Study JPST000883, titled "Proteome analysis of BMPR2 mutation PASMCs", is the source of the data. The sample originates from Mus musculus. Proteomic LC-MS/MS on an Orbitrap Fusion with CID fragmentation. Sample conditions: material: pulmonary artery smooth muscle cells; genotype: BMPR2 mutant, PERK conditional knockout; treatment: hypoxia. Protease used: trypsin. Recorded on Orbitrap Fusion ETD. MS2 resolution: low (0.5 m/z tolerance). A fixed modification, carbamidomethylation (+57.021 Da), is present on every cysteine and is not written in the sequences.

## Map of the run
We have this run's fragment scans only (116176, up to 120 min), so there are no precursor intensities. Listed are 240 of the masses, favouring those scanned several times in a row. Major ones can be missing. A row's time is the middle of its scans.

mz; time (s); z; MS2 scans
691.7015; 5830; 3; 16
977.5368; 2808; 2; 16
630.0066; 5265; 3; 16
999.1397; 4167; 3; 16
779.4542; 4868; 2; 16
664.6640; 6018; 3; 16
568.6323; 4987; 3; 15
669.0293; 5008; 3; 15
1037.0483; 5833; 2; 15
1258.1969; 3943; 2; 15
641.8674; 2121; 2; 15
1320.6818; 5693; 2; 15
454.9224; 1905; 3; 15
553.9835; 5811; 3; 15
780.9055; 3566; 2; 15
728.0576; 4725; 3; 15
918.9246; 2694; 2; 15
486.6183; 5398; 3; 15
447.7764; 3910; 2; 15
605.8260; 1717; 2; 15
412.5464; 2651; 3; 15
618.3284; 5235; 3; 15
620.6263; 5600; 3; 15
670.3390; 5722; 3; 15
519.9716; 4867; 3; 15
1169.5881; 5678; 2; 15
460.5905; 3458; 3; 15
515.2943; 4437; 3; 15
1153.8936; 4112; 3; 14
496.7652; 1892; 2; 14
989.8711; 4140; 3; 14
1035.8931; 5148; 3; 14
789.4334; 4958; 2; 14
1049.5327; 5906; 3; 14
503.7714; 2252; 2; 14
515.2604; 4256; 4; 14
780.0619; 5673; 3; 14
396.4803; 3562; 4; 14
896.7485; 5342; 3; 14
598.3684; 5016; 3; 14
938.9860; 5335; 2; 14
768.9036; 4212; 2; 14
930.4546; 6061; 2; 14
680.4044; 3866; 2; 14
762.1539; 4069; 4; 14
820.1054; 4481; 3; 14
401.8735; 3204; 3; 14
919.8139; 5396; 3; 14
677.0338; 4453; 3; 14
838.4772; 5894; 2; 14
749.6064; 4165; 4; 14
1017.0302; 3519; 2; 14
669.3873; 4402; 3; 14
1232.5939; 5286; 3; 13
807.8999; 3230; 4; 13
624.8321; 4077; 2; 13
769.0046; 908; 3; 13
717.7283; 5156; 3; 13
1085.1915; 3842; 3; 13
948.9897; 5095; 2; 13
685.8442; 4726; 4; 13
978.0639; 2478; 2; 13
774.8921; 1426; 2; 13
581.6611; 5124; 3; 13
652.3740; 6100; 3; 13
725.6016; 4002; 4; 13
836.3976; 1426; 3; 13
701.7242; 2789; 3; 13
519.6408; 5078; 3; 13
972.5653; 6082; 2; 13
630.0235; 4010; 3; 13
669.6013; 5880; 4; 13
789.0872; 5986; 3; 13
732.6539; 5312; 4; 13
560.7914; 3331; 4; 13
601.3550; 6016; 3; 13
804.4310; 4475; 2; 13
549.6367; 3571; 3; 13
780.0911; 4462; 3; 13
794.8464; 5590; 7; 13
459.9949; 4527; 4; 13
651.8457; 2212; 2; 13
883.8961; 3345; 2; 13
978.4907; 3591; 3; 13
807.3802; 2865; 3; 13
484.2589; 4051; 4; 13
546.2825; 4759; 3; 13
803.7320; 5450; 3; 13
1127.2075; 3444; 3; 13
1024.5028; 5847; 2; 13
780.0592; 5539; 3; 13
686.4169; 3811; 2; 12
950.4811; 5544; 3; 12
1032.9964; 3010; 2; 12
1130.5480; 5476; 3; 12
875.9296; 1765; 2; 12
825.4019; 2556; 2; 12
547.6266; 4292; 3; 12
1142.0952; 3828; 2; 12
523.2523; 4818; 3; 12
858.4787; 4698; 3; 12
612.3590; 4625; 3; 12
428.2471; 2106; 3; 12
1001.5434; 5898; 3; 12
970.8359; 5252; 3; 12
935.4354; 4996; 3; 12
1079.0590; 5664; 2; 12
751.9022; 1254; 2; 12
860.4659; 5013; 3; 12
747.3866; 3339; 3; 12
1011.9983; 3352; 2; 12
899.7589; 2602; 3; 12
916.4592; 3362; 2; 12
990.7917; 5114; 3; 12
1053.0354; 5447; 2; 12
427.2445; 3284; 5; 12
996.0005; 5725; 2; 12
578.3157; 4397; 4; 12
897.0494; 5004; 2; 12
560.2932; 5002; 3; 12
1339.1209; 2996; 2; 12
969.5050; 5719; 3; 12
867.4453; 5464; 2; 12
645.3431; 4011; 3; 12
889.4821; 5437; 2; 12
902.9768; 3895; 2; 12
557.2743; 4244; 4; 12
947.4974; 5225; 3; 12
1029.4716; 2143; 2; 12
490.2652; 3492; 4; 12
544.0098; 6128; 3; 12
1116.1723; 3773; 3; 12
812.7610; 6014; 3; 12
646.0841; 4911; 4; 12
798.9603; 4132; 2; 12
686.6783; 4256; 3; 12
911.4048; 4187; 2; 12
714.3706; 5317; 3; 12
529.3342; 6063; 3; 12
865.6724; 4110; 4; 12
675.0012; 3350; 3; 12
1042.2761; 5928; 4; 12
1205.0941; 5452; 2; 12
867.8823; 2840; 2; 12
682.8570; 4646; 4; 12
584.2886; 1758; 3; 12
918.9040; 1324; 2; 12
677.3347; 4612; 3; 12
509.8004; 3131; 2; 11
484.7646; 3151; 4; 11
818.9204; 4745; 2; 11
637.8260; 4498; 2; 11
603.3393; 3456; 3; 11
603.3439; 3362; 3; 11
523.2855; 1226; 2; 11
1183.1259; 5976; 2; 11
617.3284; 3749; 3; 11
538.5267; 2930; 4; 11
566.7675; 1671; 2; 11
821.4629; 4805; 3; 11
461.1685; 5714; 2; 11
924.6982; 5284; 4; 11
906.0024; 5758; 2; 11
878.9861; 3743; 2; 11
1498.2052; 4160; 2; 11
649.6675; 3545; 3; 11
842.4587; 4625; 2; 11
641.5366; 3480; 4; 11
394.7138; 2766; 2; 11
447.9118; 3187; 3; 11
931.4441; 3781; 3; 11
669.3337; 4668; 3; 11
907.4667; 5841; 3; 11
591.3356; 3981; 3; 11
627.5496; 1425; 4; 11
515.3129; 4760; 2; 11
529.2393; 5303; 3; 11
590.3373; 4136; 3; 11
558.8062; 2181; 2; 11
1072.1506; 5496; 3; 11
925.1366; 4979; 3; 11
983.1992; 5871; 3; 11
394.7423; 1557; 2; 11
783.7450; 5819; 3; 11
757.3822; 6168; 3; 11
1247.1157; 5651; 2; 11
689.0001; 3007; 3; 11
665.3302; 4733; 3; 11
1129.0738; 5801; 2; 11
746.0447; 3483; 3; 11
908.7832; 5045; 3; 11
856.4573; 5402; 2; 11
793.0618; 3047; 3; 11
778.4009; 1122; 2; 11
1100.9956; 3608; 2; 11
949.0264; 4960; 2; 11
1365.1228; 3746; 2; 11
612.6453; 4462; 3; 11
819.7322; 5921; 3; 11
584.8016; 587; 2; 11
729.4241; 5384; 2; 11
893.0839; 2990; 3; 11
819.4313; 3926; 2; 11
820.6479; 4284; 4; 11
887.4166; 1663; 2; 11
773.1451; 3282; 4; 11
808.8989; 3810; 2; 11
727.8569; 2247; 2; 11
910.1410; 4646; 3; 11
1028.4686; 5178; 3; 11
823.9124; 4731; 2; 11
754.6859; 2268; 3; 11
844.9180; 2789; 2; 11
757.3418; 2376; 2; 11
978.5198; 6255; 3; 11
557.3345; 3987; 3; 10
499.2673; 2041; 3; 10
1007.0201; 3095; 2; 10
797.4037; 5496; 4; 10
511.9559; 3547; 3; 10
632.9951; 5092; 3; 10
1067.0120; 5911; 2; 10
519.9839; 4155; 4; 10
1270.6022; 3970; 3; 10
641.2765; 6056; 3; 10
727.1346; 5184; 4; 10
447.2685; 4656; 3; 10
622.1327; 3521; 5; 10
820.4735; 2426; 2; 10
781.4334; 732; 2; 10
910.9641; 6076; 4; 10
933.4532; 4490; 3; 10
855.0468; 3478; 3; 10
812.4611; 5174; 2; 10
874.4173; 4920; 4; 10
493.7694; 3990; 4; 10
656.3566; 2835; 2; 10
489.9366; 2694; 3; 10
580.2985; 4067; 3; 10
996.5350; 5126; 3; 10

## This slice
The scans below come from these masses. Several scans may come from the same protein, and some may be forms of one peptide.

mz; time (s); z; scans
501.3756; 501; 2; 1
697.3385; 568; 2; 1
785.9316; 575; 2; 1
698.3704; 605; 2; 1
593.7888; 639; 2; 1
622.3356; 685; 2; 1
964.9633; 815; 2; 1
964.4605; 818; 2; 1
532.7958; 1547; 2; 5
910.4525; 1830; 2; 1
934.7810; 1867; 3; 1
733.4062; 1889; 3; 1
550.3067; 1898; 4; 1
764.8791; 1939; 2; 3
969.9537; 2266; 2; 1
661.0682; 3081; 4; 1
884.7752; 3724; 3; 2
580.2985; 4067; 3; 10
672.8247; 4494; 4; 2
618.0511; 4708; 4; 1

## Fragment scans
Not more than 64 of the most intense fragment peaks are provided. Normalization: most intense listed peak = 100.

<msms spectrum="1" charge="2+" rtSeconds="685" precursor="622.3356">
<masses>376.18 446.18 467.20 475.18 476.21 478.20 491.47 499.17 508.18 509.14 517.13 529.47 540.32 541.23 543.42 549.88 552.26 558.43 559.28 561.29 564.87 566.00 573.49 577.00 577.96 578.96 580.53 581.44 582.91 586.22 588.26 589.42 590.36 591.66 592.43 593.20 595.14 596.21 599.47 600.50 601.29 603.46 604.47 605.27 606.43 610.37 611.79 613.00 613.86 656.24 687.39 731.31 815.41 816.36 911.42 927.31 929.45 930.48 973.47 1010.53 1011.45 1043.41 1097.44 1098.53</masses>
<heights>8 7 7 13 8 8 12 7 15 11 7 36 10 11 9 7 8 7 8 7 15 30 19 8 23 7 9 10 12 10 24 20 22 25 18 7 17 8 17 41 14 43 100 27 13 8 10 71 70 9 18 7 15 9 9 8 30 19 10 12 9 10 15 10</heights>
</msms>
Fragment matches:
446.18 y4
517.13 y5 +A
588.26 y6 +A
687.39 y7 +V
815.41 y8 +Q
929.45 y9 +N
529.47 y10++ +K
656.24 b6
927.31 b9 +AAE
1097.44 b11 +VA
499.17 y5-H2O
911.42 y9-H2O
613.00 p-H2O++
816.36 y8 isotope
930.48 y9 isotope
1098.53 b11 isotope
Proposed peptides: {"ADKNQVAAEVAK": 0.99}
Protein: Methionine--tRNA ligase, cytoplasmic (Mars1, Q68FL6)

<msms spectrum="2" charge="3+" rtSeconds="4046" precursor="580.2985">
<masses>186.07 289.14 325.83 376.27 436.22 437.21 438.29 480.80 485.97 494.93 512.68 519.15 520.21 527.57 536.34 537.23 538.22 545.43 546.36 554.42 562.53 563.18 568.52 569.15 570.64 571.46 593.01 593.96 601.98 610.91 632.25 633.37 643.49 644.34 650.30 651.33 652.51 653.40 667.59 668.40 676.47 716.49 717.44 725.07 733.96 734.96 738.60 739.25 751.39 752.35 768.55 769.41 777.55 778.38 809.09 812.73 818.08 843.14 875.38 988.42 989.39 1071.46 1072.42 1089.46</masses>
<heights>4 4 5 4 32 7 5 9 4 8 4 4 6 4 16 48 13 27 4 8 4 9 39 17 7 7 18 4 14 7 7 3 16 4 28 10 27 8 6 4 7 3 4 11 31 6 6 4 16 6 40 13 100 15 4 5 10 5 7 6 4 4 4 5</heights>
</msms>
Fragment matches:
289.14 y2 +NR
436.22 y3 +F
537.23 y4 +T
650.30 y5 +L
751.39 y6 +T
376.27 y6++
554.42 y9++ +DKL
610.91 y10++ +I
676.47 y11++ +M
733.96 y12++ +D
777.55 y13++ +S
186.07 b2 +NA
875.38 b8
988.42 b9 +L
494.93 b9++
1089.46 b10 +T
652.51 b12++ +LT
520.21 y4-NH3
725.07 y12-H2O++
768.55 y13-H2O++
1071.46 b10-H2O
593.01 b11-H2O++
643.49 b12-H2O++
536.34 b10-H2O++ or y14-H2O+++
545.43 b10++ or y9-H2O++
601.98 b11++ or y10-H2O++
437.21 y3 isotope
538.22 y4 isotope
651.33 y5 isotope
752.35 y6 isotope
989.39 b9 isotope
Proposed peptides: {"NASDMIDKLTLTFNR": 0.99}
Protein: ATP synthase F(1) complex subunit gamma, mitochondrial (Atp5f1c, Q91VR2)

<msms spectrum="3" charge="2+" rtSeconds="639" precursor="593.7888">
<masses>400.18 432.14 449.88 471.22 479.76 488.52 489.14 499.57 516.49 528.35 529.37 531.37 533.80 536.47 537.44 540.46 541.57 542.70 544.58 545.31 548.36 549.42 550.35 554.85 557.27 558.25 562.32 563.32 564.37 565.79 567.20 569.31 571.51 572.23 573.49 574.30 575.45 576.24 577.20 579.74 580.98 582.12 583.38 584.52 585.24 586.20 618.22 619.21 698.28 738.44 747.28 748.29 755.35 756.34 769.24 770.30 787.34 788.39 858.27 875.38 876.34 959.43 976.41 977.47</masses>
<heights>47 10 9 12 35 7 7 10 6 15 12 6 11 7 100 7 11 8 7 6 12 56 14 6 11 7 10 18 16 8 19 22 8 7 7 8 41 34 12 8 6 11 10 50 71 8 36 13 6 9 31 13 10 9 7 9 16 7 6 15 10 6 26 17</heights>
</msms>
Fragment matches:
432.14 y3 +QER
618.22 y5 +GE
747.28 y6 +E
875.38 y7 +Q
976.41 y8 +T
537.44 y9++ +P
569.31 b5
755.35 b7 +GE
858.27 y7-NH3
959.43 y8-NH3
585.24 p-H2O++
619.21 y5 isotope
748.29 y6 isotope
876.34 y7 isotope
977.47 y8 isotope
Proposed peptides: {"LPTQEGEQER": 0.99}
Protein: Solute carrier family 35 member F6 (Slc35f6, Q8VE96)

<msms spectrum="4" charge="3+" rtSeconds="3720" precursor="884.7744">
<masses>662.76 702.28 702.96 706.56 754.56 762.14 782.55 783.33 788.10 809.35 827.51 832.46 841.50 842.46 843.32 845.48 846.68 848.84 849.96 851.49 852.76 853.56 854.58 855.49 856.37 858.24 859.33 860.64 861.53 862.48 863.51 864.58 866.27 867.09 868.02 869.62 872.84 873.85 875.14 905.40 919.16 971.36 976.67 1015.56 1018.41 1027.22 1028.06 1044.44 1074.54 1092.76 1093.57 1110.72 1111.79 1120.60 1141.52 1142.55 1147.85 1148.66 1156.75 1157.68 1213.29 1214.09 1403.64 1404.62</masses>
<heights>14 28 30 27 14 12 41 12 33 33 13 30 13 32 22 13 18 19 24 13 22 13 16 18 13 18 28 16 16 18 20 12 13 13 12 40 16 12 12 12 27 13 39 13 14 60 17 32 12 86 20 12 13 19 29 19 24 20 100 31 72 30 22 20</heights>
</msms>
Fragment matches:
662.76 y11++
706.56 y12++ +S
788.10 y13++ +Y
869.62 y14++ +Y
919.16 y15++ +V
976.67 y16++ +D
1027.22 y17++ +T
1092.76 y18++ +M
1156.75 y19++ +Q
1213.29 y20++ +L
809.35 y20+++
Proposed peptides: {"NLLQMTDVYYSPTNVRNPELER": 0.90}
Protein: Protein HEG homolog 1 (Heg1, E9Q7X6)

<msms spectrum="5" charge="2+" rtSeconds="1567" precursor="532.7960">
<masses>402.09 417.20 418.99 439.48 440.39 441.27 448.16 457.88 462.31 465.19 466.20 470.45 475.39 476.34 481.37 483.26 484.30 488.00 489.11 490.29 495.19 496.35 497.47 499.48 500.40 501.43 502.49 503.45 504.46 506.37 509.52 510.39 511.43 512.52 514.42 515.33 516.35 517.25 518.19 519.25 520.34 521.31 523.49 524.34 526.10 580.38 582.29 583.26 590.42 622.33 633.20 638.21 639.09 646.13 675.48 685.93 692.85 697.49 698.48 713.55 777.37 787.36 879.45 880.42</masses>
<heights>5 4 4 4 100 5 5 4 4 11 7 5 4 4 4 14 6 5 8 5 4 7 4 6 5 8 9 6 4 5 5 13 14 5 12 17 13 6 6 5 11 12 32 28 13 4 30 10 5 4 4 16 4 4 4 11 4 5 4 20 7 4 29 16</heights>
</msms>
Fragment matches: no assignments
Proposed peptides: no confident match

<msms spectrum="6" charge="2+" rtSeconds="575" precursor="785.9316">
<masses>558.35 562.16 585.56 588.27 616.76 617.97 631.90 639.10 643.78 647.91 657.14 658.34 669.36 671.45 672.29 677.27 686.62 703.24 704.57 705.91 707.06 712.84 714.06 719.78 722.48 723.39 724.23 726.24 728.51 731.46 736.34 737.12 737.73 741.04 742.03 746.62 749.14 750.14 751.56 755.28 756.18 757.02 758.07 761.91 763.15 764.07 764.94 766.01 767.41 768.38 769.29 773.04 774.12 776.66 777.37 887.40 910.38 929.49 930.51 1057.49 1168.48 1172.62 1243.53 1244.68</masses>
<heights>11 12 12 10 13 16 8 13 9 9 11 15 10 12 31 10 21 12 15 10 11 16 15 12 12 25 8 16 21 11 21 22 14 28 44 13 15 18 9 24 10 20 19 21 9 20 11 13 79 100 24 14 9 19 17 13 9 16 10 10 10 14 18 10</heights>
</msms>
Fragment matches:
588.27 y6
929.49 y9 +NQV
1057.49 y10 +K
1172.62 y11 +D
1243.53 y12 +A
686.62 y13++ +K
930.51 y9 isotope
1244.68 y12 isotope
Proposed peptides: {"AQKADKNQVAAEVAK": 0.99}
Protein: Methionine--tRNA ligase, cytoplasmic (Mars1, Q68FL6)

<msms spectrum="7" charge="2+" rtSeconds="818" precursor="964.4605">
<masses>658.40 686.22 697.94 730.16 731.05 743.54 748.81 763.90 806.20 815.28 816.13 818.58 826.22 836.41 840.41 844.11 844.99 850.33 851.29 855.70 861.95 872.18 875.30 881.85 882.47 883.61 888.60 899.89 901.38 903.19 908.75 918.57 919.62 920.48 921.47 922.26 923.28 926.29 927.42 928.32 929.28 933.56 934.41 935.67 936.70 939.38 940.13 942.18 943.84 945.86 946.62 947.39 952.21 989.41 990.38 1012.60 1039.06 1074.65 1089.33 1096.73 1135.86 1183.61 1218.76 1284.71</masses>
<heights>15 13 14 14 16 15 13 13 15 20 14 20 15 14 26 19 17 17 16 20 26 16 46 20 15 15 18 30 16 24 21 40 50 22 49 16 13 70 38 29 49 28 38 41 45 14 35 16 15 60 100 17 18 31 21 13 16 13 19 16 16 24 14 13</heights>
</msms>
Fragment matches:
989.41 y9
840.41 b8
939.38 b9 +V
921.47 b9-H2O
990.38 y9 isotope
Proposed peptides: {"MVSQSHAVVPEGADKGCR": 0.60}
Protein: Macrophage mannose receptor 1 (Mrc1, Q61830), if the peptide is right

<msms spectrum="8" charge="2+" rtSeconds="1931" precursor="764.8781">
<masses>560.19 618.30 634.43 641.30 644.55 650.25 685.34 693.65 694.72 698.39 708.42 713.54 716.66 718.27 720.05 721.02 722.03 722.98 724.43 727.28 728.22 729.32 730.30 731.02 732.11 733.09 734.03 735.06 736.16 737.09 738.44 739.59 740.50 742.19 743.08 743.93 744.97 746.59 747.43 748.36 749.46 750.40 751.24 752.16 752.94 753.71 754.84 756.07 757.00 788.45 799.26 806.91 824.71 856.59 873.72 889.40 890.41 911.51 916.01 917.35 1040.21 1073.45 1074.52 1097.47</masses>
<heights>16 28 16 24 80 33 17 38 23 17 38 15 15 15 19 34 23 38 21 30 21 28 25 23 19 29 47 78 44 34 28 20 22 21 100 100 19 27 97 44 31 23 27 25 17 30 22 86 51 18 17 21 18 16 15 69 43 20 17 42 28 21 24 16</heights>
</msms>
Compared with scan 3, the neutral mass is about 342.18 Da heavier. Recurring here: scan 3's y5 and y6. Moved by the same mass: scan 3's b5 to 911.51 (b7 here), b7 to 1097.47 (b9 here).
Fragment matches:
618.30 y5
747.43 y6 +E
1073.45 y9 +PTQ
911.51 b7
1097.47 b9 +GE
756.07 p-H2O++
748.36 y6 isotope
Proposed peptides: {"WRLPTQEGEQER": 0.90}
Protein: Solute carrier family 35 member F6 (Slc35f6, Q8VE96)

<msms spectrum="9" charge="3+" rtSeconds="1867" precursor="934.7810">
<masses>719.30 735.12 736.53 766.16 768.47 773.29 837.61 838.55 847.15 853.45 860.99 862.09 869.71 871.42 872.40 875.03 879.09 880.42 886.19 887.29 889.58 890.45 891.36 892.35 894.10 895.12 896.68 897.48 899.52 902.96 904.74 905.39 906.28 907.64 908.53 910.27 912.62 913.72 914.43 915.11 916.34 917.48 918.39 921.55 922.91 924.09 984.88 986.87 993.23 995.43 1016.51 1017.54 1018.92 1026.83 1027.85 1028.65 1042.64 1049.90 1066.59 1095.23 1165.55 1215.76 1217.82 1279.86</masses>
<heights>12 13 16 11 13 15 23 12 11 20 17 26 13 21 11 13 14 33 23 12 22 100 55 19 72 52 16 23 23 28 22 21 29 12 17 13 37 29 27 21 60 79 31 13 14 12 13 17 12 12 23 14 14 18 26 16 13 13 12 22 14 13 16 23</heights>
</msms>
Fragment matches:
1016.51 y10
1018.92 y19++
837.61 b14++
894.10 b15++ +I
993.23 b17++ +PT
1215.76 b22++
1279.86 b23++ +K
916.34 b8-H2O
1017.54 y10 isotope
Proposed peptides: {"YRDMAEPAKETDHEIPTISGSTKPE": 0.90}
Protein: Sodium- and chloride-dependent neutral and basic amino acid transporter B(0+) (Slc6a14, Q9JMA9)

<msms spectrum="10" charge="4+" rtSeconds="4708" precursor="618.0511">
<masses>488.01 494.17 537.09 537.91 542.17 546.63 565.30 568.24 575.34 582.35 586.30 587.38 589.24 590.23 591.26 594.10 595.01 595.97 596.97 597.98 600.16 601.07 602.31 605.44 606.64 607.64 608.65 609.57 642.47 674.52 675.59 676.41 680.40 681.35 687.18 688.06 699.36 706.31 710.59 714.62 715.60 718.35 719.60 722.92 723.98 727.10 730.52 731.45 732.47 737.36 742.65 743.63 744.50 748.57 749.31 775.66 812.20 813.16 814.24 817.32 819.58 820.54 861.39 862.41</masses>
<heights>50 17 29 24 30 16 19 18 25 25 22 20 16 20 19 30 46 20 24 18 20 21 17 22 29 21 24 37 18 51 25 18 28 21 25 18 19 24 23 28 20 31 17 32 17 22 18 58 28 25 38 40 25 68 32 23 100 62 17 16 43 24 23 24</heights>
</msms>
Fragment matches:
674.52 y11++
731.45 y12++ +N
862.41 y14++ +DF
861.39 b8
488.01 y12+++ or y8++
748.57 b13++ or y19+++
Proposed peptides: {"LLLAGYDDFNCNVWDALKADR": 0.99}
Protein: Guanine nucleotide-binding protein G(I)/G(S)/G(T) subunit beta-1 (Gnb1, P62874)

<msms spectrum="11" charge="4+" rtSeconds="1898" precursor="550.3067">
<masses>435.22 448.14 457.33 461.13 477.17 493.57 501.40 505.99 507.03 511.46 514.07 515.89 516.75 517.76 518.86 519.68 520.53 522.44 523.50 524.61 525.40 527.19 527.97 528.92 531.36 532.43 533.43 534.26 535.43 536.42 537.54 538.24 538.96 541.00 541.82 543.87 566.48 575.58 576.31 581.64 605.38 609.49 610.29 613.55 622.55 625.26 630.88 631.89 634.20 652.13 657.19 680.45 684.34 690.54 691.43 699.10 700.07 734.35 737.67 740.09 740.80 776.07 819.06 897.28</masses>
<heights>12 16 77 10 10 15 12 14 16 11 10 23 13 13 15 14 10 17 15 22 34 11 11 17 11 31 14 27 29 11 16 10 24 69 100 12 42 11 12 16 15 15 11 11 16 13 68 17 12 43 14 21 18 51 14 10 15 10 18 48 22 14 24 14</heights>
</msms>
Fragment matches:
684.34 y6
515.89 y10++
566.48 y11++ +T
630.88 y12++ +E
680.45 y13++ +V
534.26 b10++
Proposed peptides: {"TKLLNGPDVETGTSTAIPQKK": 0.99}
Protein: Putative divalent cation/proton antiporter TMEM165 (Tmem165, P52875)

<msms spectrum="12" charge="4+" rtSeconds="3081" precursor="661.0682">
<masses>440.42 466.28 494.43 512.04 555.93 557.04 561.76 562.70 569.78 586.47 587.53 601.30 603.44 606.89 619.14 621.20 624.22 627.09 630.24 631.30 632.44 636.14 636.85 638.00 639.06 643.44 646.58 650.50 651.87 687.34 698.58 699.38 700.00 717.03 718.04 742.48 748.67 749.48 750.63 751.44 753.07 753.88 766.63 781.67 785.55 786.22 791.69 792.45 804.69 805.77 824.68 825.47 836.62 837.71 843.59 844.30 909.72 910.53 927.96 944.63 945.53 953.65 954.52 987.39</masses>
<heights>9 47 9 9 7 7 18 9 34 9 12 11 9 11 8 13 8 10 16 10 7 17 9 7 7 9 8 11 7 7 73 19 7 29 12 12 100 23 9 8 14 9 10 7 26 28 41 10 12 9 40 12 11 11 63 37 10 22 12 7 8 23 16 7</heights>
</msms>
Fragment matches: no assignments
Proposed peptides: no peptide assigned

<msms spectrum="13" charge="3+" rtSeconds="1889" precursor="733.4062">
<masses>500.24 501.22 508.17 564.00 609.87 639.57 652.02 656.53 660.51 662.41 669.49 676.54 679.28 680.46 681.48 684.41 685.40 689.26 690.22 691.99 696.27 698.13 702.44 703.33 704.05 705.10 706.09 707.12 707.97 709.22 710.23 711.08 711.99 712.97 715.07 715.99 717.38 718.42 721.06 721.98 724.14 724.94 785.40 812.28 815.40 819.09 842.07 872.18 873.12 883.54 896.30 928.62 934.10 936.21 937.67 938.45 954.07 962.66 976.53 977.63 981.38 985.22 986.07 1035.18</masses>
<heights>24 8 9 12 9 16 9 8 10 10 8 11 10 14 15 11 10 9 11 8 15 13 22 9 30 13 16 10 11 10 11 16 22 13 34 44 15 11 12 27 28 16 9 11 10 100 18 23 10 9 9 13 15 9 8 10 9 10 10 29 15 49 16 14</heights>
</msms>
Fragment matches:
500.24 y4
785.40 y7 +TAI
680.46 y13++
985.22 y19++
724.14 b7
938.45 b9 +DV
872.18 y8 or y17++
501.22 y4 isotope
Proposed peptides: {"TKLLNGPDVETGTSTAIPQKK": 0.99}
Protein: Putative divalent cation/proton antiporter TMEM165 (Tmem165, P52875)

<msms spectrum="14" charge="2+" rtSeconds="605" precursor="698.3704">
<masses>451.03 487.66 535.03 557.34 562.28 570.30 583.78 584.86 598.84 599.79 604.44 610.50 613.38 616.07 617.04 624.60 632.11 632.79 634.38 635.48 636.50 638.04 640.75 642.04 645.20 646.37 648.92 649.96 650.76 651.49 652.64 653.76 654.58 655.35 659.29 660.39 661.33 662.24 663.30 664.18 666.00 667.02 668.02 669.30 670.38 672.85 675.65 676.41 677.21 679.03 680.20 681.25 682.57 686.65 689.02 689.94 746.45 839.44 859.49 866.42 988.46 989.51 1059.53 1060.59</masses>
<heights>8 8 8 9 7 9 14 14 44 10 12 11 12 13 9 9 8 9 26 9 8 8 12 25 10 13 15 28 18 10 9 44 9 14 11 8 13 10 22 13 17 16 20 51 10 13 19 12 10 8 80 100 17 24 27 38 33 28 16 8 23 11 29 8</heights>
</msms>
Fragment matches:
659.29 y5
746.45 y6 +S
859.49 y7 +L
988.46 y8 +E
1059.53 y9 +A
598.84 y10++ +H
632.11 b6-H2O
989.51 y8 isotope
1060.59 y9 isotope
Proposed peptides: {"KAHAELSQEVQR": 0.99}
Protein: N-acetylglucosamine-1-phosphotransferase subunit gamma (Gnptg, Q6S5C2)

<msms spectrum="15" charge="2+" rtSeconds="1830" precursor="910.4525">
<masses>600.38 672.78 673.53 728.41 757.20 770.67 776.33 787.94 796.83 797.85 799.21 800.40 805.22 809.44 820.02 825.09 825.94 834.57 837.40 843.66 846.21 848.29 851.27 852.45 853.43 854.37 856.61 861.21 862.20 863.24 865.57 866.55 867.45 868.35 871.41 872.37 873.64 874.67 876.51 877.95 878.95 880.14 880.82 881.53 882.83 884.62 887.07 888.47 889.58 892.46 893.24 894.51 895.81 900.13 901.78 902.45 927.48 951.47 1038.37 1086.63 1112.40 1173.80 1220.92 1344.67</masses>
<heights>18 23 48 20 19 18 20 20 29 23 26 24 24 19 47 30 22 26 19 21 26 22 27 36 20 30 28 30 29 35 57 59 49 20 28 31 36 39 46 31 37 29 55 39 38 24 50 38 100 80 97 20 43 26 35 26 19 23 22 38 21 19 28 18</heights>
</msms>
Fragment matches:
600.38 y5
728.41 y6 +Q
1086.63 y10
1173.80 y11 +S
1344.67 y13 +GN
892.46 b9
901.78 p-H2O++
Proposed peptides: {"SCIDGNSGTSIQSLRPK": 0.90}
Protein: 1-acylglycerol-3-phosphate O-acyltransferase ABHD5 (Abhd5, Q9DBL9)

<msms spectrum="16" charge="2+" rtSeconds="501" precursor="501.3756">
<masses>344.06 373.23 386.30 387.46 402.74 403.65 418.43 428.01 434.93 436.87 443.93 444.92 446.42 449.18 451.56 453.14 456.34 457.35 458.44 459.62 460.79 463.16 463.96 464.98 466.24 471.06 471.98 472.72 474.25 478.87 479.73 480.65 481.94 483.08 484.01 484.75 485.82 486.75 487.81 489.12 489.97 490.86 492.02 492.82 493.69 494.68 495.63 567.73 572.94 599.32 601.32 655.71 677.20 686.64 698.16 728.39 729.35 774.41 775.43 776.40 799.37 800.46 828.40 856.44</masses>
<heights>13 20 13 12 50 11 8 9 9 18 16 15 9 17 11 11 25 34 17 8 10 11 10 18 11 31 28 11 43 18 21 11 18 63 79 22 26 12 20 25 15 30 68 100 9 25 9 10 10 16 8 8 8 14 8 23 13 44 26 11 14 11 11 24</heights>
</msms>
Fragment matches: no assignments
Proposed peptides: unknown

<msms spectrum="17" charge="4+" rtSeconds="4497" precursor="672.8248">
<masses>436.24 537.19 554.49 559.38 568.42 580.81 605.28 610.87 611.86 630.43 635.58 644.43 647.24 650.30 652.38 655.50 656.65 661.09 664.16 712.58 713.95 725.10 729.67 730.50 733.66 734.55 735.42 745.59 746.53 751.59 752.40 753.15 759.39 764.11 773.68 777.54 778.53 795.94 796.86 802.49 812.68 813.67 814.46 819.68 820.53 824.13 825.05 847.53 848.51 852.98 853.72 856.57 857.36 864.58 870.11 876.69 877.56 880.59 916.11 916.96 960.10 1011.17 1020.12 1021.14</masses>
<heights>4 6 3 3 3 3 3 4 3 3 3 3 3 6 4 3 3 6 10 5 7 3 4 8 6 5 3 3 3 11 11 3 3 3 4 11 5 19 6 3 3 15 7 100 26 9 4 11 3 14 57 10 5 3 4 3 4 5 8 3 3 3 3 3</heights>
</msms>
Against scan 2, the neutral mass is about 949.40 Da heavier. The peaks in common include scan 2's y3, y4, y5 and y13++.
Fragment matches:
436.24 y3 +FNR
537.19 y4 +T
650.30 y5 +L
864.58 y7 +LT
777.54 y13++
795.94 y21+++
819.68 y22+++ +A
664.16 b6
751.59 y6 or b21+++
813.67 y22-H2O+++ or y22-NH3+++
Proposed peptides: {"MTAMDNASKNASDMIDKLTLTFNR": 0.99}
Protein: ATP synthase F(1) complex subunit gamma, mitochondrial (Atp5f1c, Q91VR2)

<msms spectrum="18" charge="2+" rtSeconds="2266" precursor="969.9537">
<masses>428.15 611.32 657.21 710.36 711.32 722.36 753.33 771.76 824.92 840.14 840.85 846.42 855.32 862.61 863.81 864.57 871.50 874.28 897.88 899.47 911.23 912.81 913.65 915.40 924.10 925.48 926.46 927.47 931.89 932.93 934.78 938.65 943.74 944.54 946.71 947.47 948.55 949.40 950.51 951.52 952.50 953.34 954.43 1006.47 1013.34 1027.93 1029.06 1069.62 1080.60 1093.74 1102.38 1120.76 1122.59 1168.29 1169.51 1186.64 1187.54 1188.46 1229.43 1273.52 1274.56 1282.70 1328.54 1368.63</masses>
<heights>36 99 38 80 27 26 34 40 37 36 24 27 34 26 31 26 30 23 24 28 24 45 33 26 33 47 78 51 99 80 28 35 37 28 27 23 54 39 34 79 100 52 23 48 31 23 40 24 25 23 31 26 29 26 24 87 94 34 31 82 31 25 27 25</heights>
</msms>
Fragment matches:
611.32 y5
710.36 y6 +V
926.46 y8 +TD
1186.64 y10 +PY
1273.52 y11 +S
840.85 y14++ +FQM
897.88 y15++ +D
753.33 b7
1013.34 b9 +PY
1229.43 b11 +TD
1328.54 b12 +V
711.32 y6 isotope
927.47 y8 isotope
1274.56 y11 isotope
Proposed peptides: {"SGDFQMSPYTDVPKNPR": 0.90}
Protein: Protein HEG homolog 1 (Heg1, E9Q7X6)

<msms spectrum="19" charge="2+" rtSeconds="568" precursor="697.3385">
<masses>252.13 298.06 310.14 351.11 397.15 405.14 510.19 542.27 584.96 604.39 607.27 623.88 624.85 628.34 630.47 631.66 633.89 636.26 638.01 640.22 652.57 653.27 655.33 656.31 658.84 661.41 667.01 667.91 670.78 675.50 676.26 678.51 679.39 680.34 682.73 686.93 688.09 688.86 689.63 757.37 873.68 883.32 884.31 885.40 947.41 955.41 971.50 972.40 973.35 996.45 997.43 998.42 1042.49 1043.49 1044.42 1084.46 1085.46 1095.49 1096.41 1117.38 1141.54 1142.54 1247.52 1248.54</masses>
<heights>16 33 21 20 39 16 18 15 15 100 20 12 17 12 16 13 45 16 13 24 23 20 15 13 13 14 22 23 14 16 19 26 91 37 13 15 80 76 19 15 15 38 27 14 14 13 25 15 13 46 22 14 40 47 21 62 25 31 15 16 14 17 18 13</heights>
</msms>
Fragment matches:
542.27 y6
655.33 y7 +L
1043.49 y11
252.13 b2 +NH
351.11 b3 +V
1247.52 b13
955.41 y10-NH3
971.50 b9-H2O
405.14 y5 or b4-NH3
1142.54 y12 or b12-H2O
688.09 p-H2O++
1044.42 y11 isotope
1248.54 b13 isotope
Proposed peptides: {"NHVAGQ(deam)MLHGGGSK": 0.30}
Protein: Carnitine O-acetyltransferase (Crat, P47934), if the peptide is right

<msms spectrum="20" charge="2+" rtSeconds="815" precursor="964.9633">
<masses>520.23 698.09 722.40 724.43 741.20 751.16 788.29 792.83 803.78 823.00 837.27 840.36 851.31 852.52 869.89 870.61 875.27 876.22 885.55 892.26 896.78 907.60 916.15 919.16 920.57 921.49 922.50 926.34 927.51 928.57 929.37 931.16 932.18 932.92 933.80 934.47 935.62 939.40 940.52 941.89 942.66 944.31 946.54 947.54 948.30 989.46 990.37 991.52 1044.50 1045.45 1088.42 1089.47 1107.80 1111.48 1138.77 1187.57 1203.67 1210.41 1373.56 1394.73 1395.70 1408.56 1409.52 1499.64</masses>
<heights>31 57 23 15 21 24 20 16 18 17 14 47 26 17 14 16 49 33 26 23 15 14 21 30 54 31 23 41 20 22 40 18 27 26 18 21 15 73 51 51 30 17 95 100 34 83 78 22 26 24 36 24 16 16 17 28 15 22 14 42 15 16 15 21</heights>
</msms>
Fragment matches:
520.23 y4
892.26 y8
989.46 y9 +P
1088.42 y10 +V
1187.57 y11 +V
1395.70 y13 +HA
741.20 b7
840.36 b8 +V
939.40 b9 +V
1408.56 b14
940.52 b9 isotope
1089.47 y10 isotope
1409.52 b14 isotope
Proposed peptides: {"MVSQSHAVVPEGADKGCR picked at isotope +1": 0.90}
Protein: Macrophage mannose receptor 1 (Mrc1, Q61830)

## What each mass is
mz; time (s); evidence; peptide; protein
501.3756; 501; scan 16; unlabelled; -
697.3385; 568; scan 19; NHVAGQ(deam)MLHGGGSK (only a guess); Crat, if the peptide is right
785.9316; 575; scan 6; AQKADKNQVAAEVAK; Mars1
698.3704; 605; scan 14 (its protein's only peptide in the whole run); KAHAELSQEVQR; Gnptg (rests on one peptide)
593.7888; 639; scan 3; LPTQEGEQER; Slc35f6
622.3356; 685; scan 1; ADKNQVAAEVAK; Mars1
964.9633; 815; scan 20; MVSQSHAVVPEGADKGCR picked at isotope +1; Mrc1
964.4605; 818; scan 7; MVSQSHAVVPEGADKGCR (uncertain); Mrc1, if the peptide is right
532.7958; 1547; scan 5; unlabelled; -
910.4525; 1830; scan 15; SCIDGNSGTSIQSLRPK; Abhd5
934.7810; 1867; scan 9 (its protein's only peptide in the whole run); YRDMAEPAKETDHEIPTISGSTKPE; Slc6a14 (rests on one peptide)
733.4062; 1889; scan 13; TKLLNGPDVETGTSTAIPQKK; Tmem165
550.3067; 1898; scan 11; TKLLNGPDVETGTSTAIPQKK; Tmem165
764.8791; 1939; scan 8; WRLPTQEGEQER; Slc35f6
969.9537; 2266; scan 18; SGDFQMSPYTDVPKNPR; Heg1
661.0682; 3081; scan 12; unlabelled; -
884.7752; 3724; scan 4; NLLQMTDVYYSPTNVRNPELER; Heg1
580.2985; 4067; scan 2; NASDMIDKLTLTFNR; Atp5f1c
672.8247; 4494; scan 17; MTAMDNASKNASDMIDKLTLTFNR; Atp5f1c
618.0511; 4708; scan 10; LLLAGYDDFNCNVWDALKADR; Gnb1

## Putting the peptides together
- Scans 1 and 6: 2 peptides of Methionine--tRNA ligase, cytoplasmic (Mars1, Q68FL6). These scans cover residues 863-877 of its 902 residues.
- Scans 2 and 17: 2 peptides of ATP synthase F(1) complex subunit gamma, mitochondrial (Atp5f1c, Q91VR2). These scans cover residues 254-277 of its 298 residues.
- Scans 3 and 8: 2 peptides of Solute carrier family 35 member F6 (Slc35f6, Q8VE96). These scans cover residues 348-359 of its 372 residues.
- Scans 4 and 18: 2 peptides of Protein HEG homolog 1 (Heg1, E9Q7X6). These scans cover residues 1243-1259 and 1278-1299 of its 1337 residues.